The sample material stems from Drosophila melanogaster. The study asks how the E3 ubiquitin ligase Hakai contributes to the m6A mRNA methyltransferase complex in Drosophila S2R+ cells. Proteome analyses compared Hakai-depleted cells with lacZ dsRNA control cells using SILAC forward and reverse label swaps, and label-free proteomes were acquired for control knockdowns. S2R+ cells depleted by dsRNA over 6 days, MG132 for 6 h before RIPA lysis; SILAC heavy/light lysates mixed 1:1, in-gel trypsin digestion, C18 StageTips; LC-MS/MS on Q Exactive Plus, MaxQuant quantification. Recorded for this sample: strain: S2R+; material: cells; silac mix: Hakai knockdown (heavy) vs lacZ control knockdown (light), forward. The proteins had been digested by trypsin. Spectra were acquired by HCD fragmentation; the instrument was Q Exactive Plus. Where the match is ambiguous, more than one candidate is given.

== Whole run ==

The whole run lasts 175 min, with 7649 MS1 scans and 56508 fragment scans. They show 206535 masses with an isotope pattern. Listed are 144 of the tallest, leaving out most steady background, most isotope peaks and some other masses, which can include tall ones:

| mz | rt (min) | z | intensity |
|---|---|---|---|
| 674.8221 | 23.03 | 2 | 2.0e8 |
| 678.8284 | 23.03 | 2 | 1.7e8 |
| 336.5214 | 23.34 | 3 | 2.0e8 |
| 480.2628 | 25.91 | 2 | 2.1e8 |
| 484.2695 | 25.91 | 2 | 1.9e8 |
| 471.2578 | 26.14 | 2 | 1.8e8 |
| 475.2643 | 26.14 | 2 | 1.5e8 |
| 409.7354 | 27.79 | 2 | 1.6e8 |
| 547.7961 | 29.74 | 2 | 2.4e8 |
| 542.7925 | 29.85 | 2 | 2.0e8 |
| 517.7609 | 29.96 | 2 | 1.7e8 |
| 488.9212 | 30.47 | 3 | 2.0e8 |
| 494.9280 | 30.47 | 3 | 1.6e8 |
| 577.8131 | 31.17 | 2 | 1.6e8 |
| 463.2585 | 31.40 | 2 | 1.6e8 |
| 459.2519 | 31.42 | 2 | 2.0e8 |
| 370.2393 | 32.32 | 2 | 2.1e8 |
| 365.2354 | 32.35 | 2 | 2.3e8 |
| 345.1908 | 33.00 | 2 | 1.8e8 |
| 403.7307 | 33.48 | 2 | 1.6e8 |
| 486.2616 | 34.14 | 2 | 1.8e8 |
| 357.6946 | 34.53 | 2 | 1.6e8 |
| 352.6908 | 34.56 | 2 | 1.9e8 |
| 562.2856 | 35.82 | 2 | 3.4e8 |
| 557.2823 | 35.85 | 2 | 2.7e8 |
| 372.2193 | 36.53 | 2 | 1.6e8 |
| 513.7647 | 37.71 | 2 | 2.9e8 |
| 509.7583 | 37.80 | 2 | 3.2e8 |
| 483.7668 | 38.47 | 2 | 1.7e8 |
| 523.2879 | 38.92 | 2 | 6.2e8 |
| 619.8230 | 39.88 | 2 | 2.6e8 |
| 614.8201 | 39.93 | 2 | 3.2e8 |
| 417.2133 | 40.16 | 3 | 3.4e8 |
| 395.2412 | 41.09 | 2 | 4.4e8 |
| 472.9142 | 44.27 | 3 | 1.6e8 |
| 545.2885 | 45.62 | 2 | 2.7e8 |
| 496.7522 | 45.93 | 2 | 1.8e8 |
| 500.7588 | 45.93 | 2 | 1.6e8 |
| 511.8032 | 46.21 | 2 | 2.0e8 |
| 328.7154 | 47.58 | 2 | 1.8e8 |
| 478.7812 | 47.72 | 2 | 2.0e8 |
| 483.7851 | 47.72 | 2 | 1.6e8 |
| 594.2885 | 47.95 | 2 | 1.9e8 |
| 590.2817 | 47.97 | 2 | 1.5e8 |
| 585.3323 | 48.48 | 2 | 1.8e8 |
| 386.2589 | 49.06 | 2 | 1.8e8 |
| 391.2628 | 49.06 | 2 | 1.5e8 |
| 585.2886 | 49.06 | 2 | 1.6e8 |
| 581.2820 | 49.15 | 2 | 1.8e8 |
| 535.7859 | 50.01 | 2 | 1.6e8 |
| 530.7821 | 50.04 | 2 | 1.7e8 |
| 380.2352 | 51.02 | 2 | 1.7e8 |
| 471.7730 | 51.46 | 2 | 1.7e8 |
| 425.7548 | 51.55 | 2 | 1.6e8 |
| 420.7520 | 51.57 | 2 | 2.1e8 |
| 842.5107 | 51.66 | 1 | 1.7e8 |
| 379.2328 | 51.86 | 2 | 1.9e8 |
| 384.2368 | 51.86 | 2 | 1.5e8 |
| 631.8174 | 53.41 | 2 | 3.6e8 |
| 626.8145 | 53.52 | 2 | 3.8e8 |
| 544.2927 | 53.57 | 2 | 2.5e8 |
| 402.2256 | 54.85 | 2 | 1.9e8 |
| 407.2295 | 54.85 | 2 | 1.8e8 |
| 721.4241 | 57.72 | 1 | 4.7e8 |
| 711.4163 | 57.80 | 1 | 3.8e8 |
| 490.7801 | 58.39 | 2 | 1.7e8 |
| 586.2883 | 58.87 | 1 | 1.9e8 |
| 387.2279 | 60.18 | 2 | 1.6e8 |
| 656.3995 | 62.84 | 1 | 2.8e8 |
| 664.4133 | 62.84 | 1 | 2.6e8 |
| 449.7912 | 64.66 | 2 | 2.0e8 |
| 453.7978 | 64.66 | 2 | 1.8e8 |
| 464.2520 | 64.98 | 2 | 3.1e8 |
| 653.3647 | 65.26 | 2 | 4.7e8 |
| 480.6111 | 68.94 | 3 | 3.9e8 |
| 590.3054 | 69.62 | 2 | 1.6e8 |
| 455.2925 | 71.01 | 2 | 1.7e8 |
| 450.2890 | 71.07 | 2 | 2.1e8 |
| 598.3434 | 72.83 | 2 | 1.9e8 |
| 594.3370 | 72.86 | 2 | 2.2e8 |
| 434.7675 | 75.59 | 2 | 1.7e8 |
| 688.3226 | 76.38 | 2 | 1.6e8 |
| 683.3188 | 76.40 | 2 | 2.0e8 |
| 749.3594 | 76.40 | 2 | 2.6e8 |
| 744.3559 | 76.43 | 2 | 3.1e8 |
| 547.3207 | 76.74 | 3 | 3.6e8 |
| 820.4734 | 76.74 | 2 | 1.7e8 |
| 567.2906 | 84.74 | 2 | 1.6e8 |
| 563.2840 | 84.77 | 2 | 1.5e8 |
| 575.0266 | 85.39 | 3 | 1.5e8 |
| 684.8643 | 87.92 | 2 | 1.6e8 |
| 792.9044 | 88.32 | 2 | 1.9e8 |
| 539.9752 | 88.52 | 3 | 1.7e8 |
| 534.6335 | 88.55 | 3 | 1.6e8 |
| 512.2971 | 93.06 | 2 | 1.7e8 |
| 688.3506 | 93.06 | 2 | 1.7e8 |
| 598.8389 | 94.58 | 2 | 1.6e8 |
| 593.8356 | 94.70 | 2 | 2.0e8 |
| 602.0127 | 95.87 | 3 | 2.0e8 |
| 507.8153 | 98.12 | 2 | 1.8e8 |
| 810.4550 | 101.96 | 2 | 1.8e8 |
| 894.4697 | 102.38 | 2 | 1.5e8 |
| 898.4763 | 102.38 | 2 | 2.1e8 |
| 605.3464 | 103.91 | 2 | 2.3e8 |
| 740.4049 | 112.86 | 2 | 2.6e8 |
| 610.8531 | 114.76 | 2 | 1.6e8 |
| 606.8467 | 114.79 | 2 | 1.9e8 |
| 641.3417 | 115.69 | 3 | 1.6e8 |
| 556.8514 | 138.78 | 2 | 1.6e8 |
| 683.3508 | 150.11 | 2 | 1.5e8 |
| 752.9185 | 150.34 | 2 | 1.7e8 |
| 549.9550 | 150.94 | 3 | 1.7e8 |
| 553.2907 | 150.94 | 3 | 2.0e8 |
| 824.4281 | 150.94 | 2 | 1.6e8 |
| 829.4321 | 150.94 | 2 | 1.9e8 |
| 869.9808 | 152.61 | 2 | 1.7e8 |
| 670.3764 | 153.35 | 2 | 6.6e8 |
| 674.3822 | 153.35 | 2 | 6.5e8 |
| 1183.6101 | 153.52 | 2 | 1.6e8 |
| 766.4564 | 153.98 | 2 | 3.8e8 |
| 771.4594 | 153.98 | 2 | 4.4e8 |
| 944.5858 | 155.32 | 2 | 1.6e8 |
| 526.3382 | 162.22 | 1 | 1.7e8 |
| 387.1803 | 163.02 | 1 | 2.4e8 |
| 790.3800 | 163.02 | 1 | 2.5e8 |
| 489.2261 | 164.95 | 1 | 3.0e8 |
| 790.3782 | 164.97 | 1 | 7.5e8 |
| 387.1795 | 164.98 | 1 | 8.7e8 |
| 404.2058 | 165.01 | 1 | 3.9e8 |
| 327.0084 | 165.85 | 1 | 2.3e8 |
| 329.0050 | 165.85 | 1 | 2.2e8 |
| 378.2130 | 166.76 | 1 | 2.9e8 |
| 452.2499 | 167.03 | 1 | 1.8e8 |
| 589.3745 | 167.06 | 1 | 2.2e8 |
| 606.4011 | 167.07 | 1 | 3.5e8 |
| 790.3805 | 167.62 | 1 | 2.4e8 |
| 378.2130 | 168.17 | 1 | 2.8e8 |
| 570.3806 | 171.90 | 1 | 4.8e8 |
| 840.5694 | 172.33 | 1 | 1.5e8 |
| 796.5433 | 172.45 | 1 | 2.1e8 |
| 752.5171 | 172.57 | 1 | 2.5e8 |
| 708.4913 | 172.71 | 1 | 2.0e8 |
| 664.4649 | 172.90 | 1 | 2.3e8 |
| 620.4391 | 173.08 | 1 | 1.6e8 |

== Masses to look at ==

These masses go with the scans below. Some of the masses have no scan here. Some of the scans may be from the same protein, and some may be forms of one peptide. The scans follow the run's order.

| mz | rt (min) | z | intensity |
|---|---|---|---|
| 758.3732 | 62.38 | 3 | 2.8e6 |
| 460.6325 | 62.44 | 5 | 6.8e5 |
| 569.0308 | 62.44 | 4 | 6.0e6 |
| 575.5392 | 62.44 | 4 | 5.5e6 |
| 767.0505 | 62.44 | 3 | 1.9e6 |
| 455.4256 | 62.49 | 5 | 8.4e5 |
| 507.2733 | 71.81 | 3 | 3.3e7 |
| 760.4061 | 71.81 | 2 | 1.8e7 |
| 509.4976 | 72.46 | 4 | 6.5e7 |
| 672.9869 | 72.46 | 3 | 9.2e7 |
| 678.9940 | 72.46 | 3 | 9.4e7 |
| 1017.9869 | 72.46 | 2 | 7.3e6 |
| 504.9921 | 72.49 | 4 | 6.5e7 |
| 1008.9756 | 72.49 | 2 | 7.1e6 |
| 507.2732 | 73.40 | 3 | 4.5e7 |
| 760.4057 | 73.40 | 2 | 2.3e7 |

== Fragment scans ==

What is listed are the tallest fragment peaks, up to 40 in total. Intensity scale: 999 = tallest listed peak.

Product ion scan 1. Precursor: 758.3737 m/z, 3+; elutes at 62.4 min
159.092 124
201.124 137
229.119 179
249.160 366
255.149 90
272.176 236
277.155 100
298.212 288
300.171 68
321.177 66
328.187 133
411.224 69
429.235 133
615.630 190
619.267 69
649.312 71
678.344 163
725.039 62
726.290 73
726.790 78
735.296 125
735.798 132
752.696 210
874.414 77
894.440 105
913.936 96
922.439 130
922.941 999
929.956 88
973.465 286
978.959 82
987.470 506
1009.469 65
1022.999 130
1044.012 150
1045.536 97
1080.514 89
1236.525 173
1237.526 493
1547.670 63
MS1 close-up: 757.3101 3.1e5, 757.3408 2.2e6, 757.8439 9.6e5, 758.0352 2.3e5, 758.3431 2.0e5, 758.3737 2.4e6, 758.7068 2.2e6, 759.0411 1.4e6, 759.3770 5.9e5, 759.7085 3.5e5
Fragment annotation: 159.092 imm(W), 272.176 a2, 300.171 b2, 752.696 precursor-NH3+++, 894.440 y14++, 929.956 y15++, 978.959 y16-NH3++, 987.470 y16++, 1009.469 b9-H2O, 1044.012 y17++
Call: WLDANQLADKEEYEHRQK
P(correct): 0.60
Competing matches: something else, 0.40
Protein: Heat shock 70 kDa protein cognate 4 (Hsc70-4, P11147), if the peptide is right

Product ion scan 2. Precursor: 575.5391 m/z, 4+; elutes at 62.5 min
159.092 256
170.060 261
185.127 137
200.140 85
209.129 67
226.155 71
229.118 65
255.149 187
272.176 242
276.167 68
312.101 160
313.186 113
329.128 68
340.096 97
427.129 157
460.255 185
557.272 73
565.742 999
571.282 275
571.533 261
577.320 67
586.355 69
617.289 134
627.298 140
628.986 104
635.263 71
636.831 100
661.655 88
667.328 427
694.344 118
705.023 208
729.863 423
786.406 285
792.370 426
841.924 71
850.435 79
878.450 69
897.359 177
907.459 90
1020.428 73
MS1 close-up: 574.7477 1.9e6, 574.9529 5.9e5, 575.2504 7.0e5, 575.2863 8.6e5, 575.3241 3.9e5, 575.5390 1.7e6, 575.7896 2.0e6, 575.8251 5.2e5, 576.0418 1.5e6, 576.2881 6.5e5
Fragment annotation: 159.092 imm(W), 272.176 a2, 313.186 internal QLA, 571.282 precursor-NH3++++, 571.533 precursor-NH3++++ 13C, 586.355 y4, 628.986 y15+++, 636.831 y9++, 667.328 y16+++, 694.344 y10++, 705.023 y17+++, 729.863 y11++, 786.406 y12++, 841.924 y13-NH3++, 850.435 y13++, 907.459 y14++
Call: WLDANQLADK[Label:13C(6)15N(2)]EEYEHR[Label:13C(6)15N(4)]QK[Label:13C(6)15N(2)]
P(correct): 0.99
Protein: Heat shock 70 kDa protein cognate 4 (Hsc70-4, P11147)

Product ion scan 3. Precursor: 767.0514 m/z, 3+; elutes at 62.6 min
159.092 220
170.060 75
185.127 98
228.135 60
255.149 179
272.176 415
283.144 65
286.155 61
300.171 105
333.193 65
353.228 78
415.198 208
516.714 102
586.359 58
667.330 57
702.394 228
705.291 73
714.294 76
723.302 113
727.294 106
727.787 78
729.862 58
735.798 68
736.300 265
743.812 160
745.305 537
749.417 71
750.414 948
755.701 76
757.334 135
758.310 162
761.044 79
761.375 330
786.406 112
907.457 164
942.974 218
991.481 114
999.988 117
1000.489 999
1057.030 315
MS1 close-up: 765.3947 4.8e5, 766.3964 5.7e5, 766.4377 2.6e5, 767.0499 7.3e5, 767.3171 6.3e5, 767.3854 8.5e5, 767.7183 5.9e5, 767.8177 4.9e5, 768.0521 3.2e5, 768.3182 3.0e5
The same neutral mass as scan 2, in a different charge state and at about the same time. Recurring here: that scan's y4, y11++, y12++, y14++ and y16+++.
Fragment annotation: 159.092 imm(W), 185.127 internal LA, 272.176 a2, 300.171 b2, 415.198 b3, 586.359 y4, 667.330 y16+++, 729.862 y11++, 761.044 precursor-H2O+++, 761.375 precursor-NH3+++, 786.406 y12++, 907.457 y14++, 942.974 y15++, 991.481 y16-H2O++, 1000.489 y16++, 1057.030 y17++
Call: WLDANQLADK[Label:13C(6)15N(2)]EEYEHR[Label:13C(6)15N(4)]QK[Label:13C(6)15N(2)]
P(correct): 0.90
Protein: Heat shock 70 kDa protein cognate 4 (Hsc70-4, P11147)

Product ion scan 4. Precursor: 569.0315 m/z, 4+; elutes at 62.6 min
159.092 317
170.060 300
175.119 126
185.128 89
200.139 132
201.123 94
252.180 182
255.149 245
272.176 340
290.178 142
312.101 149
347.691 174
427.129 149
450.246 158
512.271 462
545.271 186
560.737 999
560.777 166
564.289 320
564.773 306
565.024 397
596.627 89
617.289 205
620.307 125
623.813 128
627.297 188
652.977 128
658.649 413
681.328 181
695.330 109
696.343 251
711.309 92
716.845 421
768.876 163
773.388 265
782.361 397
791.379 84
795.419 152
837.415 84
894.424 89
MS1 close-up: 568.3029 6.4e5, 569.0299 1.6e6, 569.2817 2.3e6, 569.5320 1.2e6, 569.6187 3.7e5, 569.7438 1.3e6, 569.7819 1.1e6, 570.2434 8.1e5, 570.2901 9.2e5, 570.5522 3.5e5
Against scan 2, the neutral mass is about 26.03 Da lighter. Shifted by that mass, divided by the ion's charge: scan 2's y9++ to 623.813, y10++ to 681.328, y11++ to 716.845, y12++ to 773.388, y13++ to 837.415.
Fragment annotation: 159.092 imm(W), 272.176 a2, 564.773 precursor-NH3++++, 565.024 precursor-NH3++++ 13C, 596.627 y14+++, 620.307 y15+++, 623.813 y9++, 658.649 y16+++, 681.328 y10++, 696.343 y17+++, 711.309 b6-NH3, 716.845 y11++, 773.388 y12++, 837.415 y13++
Call: WLDANQLADKEEYEHRQK
P(correct): 0.99
Protein: Heat shock 70 kDa protein cognate 4 (Hsc70-4, P11147)

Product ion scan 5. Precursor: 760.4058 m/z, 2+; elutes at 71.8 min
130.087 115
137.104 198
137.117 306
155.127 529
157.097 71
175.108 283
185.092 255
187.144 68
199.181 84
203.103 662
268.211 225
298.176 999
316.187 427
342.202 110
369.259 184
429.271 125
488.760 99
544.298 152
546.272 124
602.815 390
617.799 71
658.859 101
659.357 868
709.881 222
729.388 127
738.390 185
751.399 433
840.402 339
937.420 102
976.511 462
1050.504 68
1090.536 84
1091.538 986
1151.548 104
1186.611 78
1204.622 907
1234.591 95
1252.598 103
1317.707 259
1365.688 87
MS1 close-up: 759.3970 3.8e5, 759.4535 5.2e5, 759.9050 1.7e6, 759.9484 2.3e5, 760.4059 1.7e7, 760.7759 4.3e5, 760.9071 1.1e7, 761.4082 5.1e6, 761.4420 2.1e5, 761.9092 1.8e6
Fragment annotation: 137.117 y1-H2O, 155.127 y1, 175.108 a2, 185.092 b2-H2O, 203.103 b2, 268.211 y2, 298.176 b3-H2O, 316.187 b3, 342.202 internal ILD, 369.259 y3, 429.271 b4, 488.760 y7++, 544.298 b5, 546.272 y8++, 602.815 y9++, 617.799 b10-H2O++, 659.357 y10++, 709.881 y11++, 751.399 precursor-H2O++, 840.402 y6, 976.511 y7, 1091.538 y8, 1151.548 b9, 1186.611 y9-H2O, 1204.622 y9, 1234.591 b10-H2O, 1252.598 b10, 1317.707 y10, 1365.688 b11
Call: TTILDK[Label:13C(6)15N(2)]C[Nethylmaleimide]NETIK[Label:13C(6)15N(2)]
P(correct): 0.99
Protein: Heat shock 70 kDa protein cognate 4 (Hsc70-4, P11147)

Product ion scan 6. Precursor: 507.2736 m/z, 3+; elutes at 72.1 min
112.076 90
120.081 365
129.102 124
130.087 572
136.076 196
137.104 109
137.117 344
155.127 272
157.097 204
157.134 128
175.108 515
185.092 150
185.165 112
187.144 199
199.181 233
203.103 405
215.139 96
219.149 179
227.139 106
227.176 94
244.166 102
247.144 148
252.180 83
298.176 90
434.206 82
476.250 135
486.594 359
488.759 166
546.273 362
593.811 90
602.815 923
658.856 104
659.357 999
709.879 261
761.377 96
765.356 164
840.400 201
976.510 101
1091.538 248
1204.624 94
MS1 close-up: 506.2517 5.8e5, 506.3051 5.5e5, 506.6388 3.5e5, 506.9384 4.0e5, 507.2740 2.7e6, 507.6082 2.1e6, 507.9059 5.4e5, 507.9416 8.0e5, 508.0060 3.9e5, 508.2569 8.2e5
The same neutral mass as scan 5, in a different charge state and at about the same time. Recurring here: that scan's y7, y7++, y8, y8++, y9, y9++, y10++ and y11++.
Fragment annotation: 137.117 y1-H2O, 155.127 y1, 175.108 a2, 185.092 b2-H2O, 187.144 internal TI-CO, 199.181 internal IL-CO, 203.103 b2, 215.139 internal TI, 227.176 internal IL, 298.176 b3-H2O, 488.759 y7++, 546.273 y8++, 593.811 y9-H2O++, 602.815 y9++, 659.357 y10++, 709.879 y11++, 840.400 y6, 976.510 y7, 1091.538 y8, 1204.624 y9
Call: TTILDK[Label:13C(6)15N(2)]C[Nethylmaleimide]NETIK[Label:13C(6)15N(2)]
P(correct): 0.99
Protein: Heat shock 70 kDa protein cognate 4 (Hsc70-4, P11147)

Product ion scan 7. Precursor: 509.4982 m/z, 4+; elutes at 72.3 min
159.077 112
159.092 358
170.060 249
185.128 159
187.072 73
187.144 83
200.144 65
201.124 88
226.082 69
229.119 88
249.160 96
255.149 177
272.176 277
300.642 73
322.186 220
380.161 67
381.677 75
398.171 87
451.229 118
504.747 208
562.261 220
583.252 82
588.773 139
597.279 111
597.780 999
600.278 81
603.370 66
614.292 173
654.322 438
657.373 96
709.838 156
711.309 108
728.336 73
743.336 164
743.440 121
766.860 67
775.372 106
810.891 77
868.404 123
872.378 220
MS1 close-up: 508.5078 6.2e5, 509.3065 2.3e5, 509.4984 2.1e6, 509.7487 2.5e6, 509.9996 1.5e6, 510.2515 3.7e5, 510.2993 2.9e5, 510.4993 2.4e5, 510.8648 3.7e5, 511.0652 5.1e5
Compared with scan 2, this peptide measures about 264.16 Da lighter. Shifted by that mass, divided by the ion's charge: that scan's y4 to 322.186 (y2 here), y9++ to 504.747 (y7++ here), y10++ to 562.261 (y8++ here), y11++ to 597.780 (y9++ here), y12++ to 654.322 (y10++ here).
Fragment annotation: 159.077 internal DA-CO, 159.092 imm(W), 185.128 y1, 187.072 internal DA, 201.124 internal LD-CO, 229.119 internal LD, 272.176 a2, 322.186 y2, 451.229 y3, 504.747 y7++, 562.261 y8++, 583.252 b5-NH3, 588.773 y9-H2O++, 597.780 y9++, 600.278 b5, 614.292 y4, 654.322 y10++, 709.838 y11-NH3++, 711.309 b6-NH3, 728.336 b6, 743.336 y5, 766.860 y12-NH3++, 775.372 y12++, 810.891 y13++, 868.404 y14++, 872.378 y6
Call: WLDANQLADK[Label:13C(6)15N(2)]EEYEHR[Label:13C(6)15N(4)]
P(correct): 0.99
Protein: Heat shock 70 kDa protein cognate 4 (Hsc70-4, P11147)

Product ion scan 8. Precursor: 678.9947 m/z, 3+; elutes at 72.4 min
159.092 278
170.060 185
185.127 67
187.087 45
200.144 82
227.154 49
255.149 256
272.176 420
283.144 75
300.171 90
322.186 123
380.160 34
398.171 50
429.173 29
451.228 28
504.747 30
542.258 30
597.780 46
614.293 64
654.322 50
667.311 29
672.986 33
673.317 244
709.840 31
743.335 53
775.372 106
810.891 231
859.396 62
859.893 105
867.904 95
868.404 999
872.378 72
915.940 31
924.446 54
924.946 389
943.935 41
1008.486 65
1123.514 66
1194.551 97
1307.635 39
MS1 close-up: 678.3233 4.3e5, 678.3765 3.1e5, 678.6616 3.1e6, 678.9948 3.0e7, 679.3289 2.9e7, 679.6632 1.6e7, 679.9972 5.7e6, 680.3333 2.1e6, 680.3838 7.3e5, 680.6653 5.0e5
The same neutral mass as scan 7, at another charge and at about the same time. The peaks in common include scan 7's y5, y6, y7++, y9++, y10++, y12++, y13++ and y14++.
Fragment annotation: 159.092 imm(W), 185.127 y1, 272.176 a2, 300.171 b2, 322.186 y2, 429.173 internal DANQ, 451.228 y3, 504.747 y7++, 597.780 y9++, 614.293 y4, 654.322 y10++, 672.986 precursor-H2O+++, 673.317 precursor-NH3+++, 709.840 y11-NH3++, 743.335 y5, 775.372 y12++, 810.891 y13++, 859.396 y14-H2O++, 859.893 y14-NH3++, 868.404 y14++, 872.378 y6, 915.940 y15-H2O++, 924.946 y15++, 1008.486 y7, 1123.514 y8, 1194.551 y9, 1307.635 y10
Call: WLDANQLADK[Label:13C(6)15N(2)]EEYEHR[Label:13C(6)15N(4)]
P(correct): 0.99
Protein: Heat shock 70 kDa protein cognate 4 (Hsc70-4, P11147)

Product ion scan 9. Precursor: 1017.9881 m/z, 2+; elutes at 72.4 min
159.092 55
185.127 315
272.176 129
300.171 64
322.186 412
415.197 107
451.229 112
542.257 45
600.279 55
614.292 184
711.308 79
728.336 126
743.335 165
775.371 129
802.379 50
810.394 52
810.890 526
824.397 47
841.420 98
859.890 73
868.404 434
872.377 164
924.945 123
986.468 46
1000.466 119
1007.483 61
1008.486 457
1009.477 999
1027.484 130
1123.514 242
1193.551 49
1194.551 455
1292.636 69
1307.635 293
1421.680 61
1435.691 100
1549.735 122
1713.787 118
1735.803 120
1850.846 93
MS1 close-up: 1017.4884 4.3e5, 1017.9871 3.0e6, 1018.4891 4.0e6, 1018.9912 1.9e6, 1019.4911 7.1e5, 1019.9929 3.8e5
Same neutral mass as scan 8, at another charge and at about the same time. Shared peaks include scan 8's y7, y8, y9, y10, y12++, y13++, y14++ and y15++.
Fragment annotation: 159.092 imm(W), 185.127 y1, 272.176 a2, 300.171 b2, 322.186 y2, 415.197 b3, 451.229 y3, 600.279 b5, 614.292 y4, 711.308 b6-NH3, 728.336 b6, 743.335 y5, 775.371 y12++, 802.379 y13-NH3++, 810.890 y13++, 824.397 b7-NH3, 841.420 b7, 859.890 y14-NH3++, 868.404 y14++, 872.377 y6, 924.945 y15++, 1008.486 y7, 1009.477 precursor-NH3++, 1027.484 b9, 1123.514 y8, 1194.551 y9, 1292.636 b11, 1307.635 y10, 1421.680 b12, 1435.691 y11, 1549.735 y12, 1713.787 b14, 1735.803 y14, 1850.846 b15
Call: WLDANQLADK[Label:13C(6)15N(2)]EEYEHR[Label:13C(6)15N(4)]
P(correct): 0.99
Protein: Heat shock 70 kDa protein cognate 4 (Hsc70-4, P11147)

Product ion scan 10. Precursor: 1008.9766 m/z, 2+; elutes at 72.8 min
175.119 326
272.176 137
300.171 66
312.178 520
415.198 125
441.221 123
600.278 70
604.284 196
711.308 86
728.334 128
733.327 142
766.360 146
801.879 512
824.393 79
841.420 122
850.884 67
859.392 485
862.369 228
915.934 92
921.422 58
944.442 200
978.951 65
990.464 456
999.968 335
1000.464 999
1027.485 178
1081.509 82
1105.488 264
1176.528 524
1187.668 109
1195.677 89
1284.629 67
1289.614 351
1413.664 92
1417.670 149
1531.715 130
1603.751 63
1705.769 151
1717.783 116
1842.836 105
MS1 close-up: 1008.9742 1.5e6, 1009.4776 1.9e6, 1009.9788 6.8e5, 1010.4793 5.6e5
Against scan 9, this peptide measures about 18.02 Da lighter. The peaks in common include that scan's b2, b3, b5, b6, b7 and b9. Shifted by that mass: that scan's y7 to 990.464, y8 to 1105.488, y9 to 1176.528, y10 to 1289.614, y11 to 1417.670.
Fragment annotation: 175.119 y1, 272.176 a2, 300.171 b2, 312.178 y2, 415.198 b3, 441.221 y3, 600.278 b5, 604.284 y4, 711.308 b6-NH3, 728.334 b6, 733.327 y5, 766.360 y12++, 801.879 y13++, 824.393 b7-NH3, 841.420 b7, 850.884 y14-NH3++, 859.392 y14++, 862.369 y6, 915.934 y15++, 990.464 y7, 999.968 precursor-H2O++, 1000.464 precursor-NH3++, 1027.485 b9, 1105.488 y8, 1176.528 y9, 1284.629 b11, 1289.614 y10, 1413.664 b12, 1417.670 y11, 1531.715 y12, 1705.769 b14, 1717.783 y14, 1842.836 b15
Call: WLDANQLADKEEYEHR
P(correct): 0.99
Protein: Heat shock 70 kDa protein cognate 4 (Hsc70-4, P11147)

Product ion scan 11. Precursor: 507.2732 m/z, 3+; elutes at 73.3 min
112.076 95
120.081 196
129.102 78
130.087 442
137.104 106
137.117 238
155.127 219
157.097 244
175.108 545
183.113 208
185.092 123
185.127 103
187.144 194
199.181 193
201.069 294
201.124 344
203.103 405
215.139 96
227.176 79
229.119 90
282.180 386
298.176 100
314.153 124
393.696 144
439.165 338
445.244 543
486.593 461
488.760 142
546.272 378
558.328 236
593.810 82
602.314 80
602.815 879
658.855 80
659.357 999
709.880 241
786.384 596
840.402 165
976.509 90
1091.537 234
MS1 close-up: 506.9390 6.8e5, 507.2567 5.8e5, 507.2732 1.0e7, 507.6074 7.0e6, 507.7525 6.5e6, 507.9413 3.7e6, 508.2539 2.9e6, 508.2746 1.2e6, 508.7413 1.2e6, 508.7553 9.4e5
Same neutral mass as scan 5, in a different charge state. The peaks in common include that scan's y6, y7, y7++, y8, y8++, y9++, y10++ and y11++.
Fragment annotation: 137.117 y1-H2O, 155.127 y1, 175.108 a2, 185.092 b2-H2O, 187.144 internal TI-CO, 199.181 internal IL-CO, 201.124 internal LD-CO, 203.103 b2, 215.139 internal TI, 227.176 internal IL, 229.119 internal LD, 298.176 b3-H2O, 488.760 y7++, 546.272 y8++, 593.810 y9-H2O++, 602.815 y9++, 659.357 y10++, 709.880 y11++, 840.402 y6, 976.509 y7, 1091.537 y8
Call: TTILDK[Label:13C(6)15N(2)]C[Nethylmaleimide]NETIK[Label:13C(6)15N(2)]
P(correct): 0.99
Protein: Heat shock 70 kDa protein cognate 4 (Hsc70-4, P11147)

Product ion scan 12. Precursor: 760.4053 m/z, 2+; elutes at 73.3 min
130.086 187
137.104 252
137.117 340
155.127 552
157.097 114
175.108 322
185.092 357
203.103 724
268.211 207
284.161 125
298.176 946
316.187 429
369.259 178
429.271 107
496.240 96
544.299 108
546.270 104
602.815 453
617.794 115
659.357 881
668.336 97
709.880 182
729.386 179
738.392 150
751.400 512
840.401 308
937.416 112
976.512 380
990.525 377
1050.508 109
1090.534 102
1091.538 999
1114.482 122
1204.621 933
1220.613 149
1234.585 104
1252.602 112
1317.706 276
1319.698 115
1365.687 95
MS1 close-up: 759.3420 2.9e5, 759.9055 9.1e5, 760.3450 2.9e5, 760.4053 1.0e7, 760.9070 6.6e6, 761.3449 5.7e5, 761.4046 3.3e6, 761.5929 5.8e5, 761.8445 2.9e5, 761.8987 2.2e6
Same precursor as scan 5. The peaks in common include that scan's y7, y8, y8++, y9, y9++, y10, y10++ and y11++.
Fragment annotation: 137.117 y1-H2O, 155.127 y1, 175.108 a2, 185.092 b2-H2O, 203.103 b2, 268.211 y2, 298.176 b3-H2O, 316.187 b3, 369.259 y3, 429.271 b4, 544.299 b5, 546.270 y8++, 602.815 y9++, 617.794 b10-H2O++, 659.357 y10++, 709.880 y11++, 751.400 precursor-H2O++, 840.401 y6, 976.512 y7, 1091.538 y8, 1204.621 y9, 1234.585 b10-H2O, 1252.602 b10, 1317.706 y10, 1365.687 b11
Call: TTILDK[Label:13C(6)15N(2)]C[Nethylmaleimide]NETIK[Label:13C(6)15N(2)]
P(correct): 0.99
Protein: Heat shock 70 kDa protein cognate 4 (Hsc70-4, P11147)

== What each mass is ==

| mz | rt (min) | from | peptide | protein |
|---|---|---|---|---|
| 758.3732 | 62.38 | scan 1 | WLDANQLADKEEYEHRQK (uncertain) | Hsc70-4, if the peptide is right |
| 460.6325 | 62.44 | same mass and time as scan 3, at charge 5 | WLDANQLADK[Label:13C(6)15N(2)]EEYEHR[Label:13C(6)15N(4)]QK[Label:13C(6)15N(2)] | Hsc70-4 |
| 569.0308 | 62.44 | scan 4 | WLDANQLADKEEYEHRQK | Hsc70-4 |
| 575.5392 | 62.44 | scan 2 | WLDANQLADK[Label:13C(6)15N(2)]EEYEHR[Label:13C(6)15N(4)]QK[Label:13C(6)15N(2)] | Hsc70-4 |
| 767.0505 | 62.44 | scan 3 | WLDANQLADK[Label:13C(6)15N(2)]EEYEHR[Label:13C(6)15N(4)]QK[Label:13C(6)15N(2)] | Hsc70-4 |
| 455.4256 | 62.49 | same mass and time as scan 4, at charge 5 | WLDANQLADKEEYEHRQK | Hsc70-4 |
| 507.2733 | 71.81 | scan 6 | TTILDK[Label:13C(6)15N(2)]C[Nethylmaleimide]NETIK[Label:13C(6)15N(2)] | Hsc70-4 |
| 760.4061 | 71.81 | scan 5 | TTILDK[Label:13C(6)15N(2)]C[Nethylmaleimide]NETIK[Label:13C(6)15N(2)] | Hsc70-4 |
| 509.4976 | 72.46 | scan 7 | WLDANQLADK[Label:13C(6)15N(2)]EEYEHR[Label:13C(6)15N(4)] | Hsc70-4 |
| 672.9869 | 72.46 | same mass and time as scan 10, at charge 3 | WLDANQLADKEEYEHR | Hsc70-4 |
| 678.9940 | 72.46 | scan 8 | WLDANQLADK[Label:13C(6)15N(2)]EEYEHR[Label:13C(6)15N(4)] | Hsc70-4 |
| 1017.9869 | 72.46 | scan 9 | WLDANQLADK[Label:13C(6)15N(2)]EEYEHR[Label:13C(6)15N(4)] | Hsc70-4 |
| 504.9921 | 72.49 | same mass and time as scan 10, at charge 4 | WLDANQLADKEEYEHR | Hsc70-4 |
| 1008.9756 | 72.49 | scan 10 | WLDANQLADKEEYEHR | Hsc70-4 |
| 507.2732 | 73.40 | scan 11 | TTILDK[Label:13C(6)15N(2)]C[Nethylmaleimide]NETIK[Label:13C(6)15N(2)] | Hsc70-4 |
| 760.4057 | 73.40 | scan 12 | TTILDK[Label:13C(6)15N(2)]C[Nethylmaleimide]NETIK[Label:13C(6)15N(2)] | Hsc70-4 |

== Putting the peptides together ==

- Scans 2, 3, 4, 5, 6, 7, 8, 9, 10, 11 and 12: 3 peptides of Heat shock 70 kDa protein cognate 4 (Hsc70-4, P11147). These scans cover residues 568-597 of its 651 residues. Scan 1 may belong here too.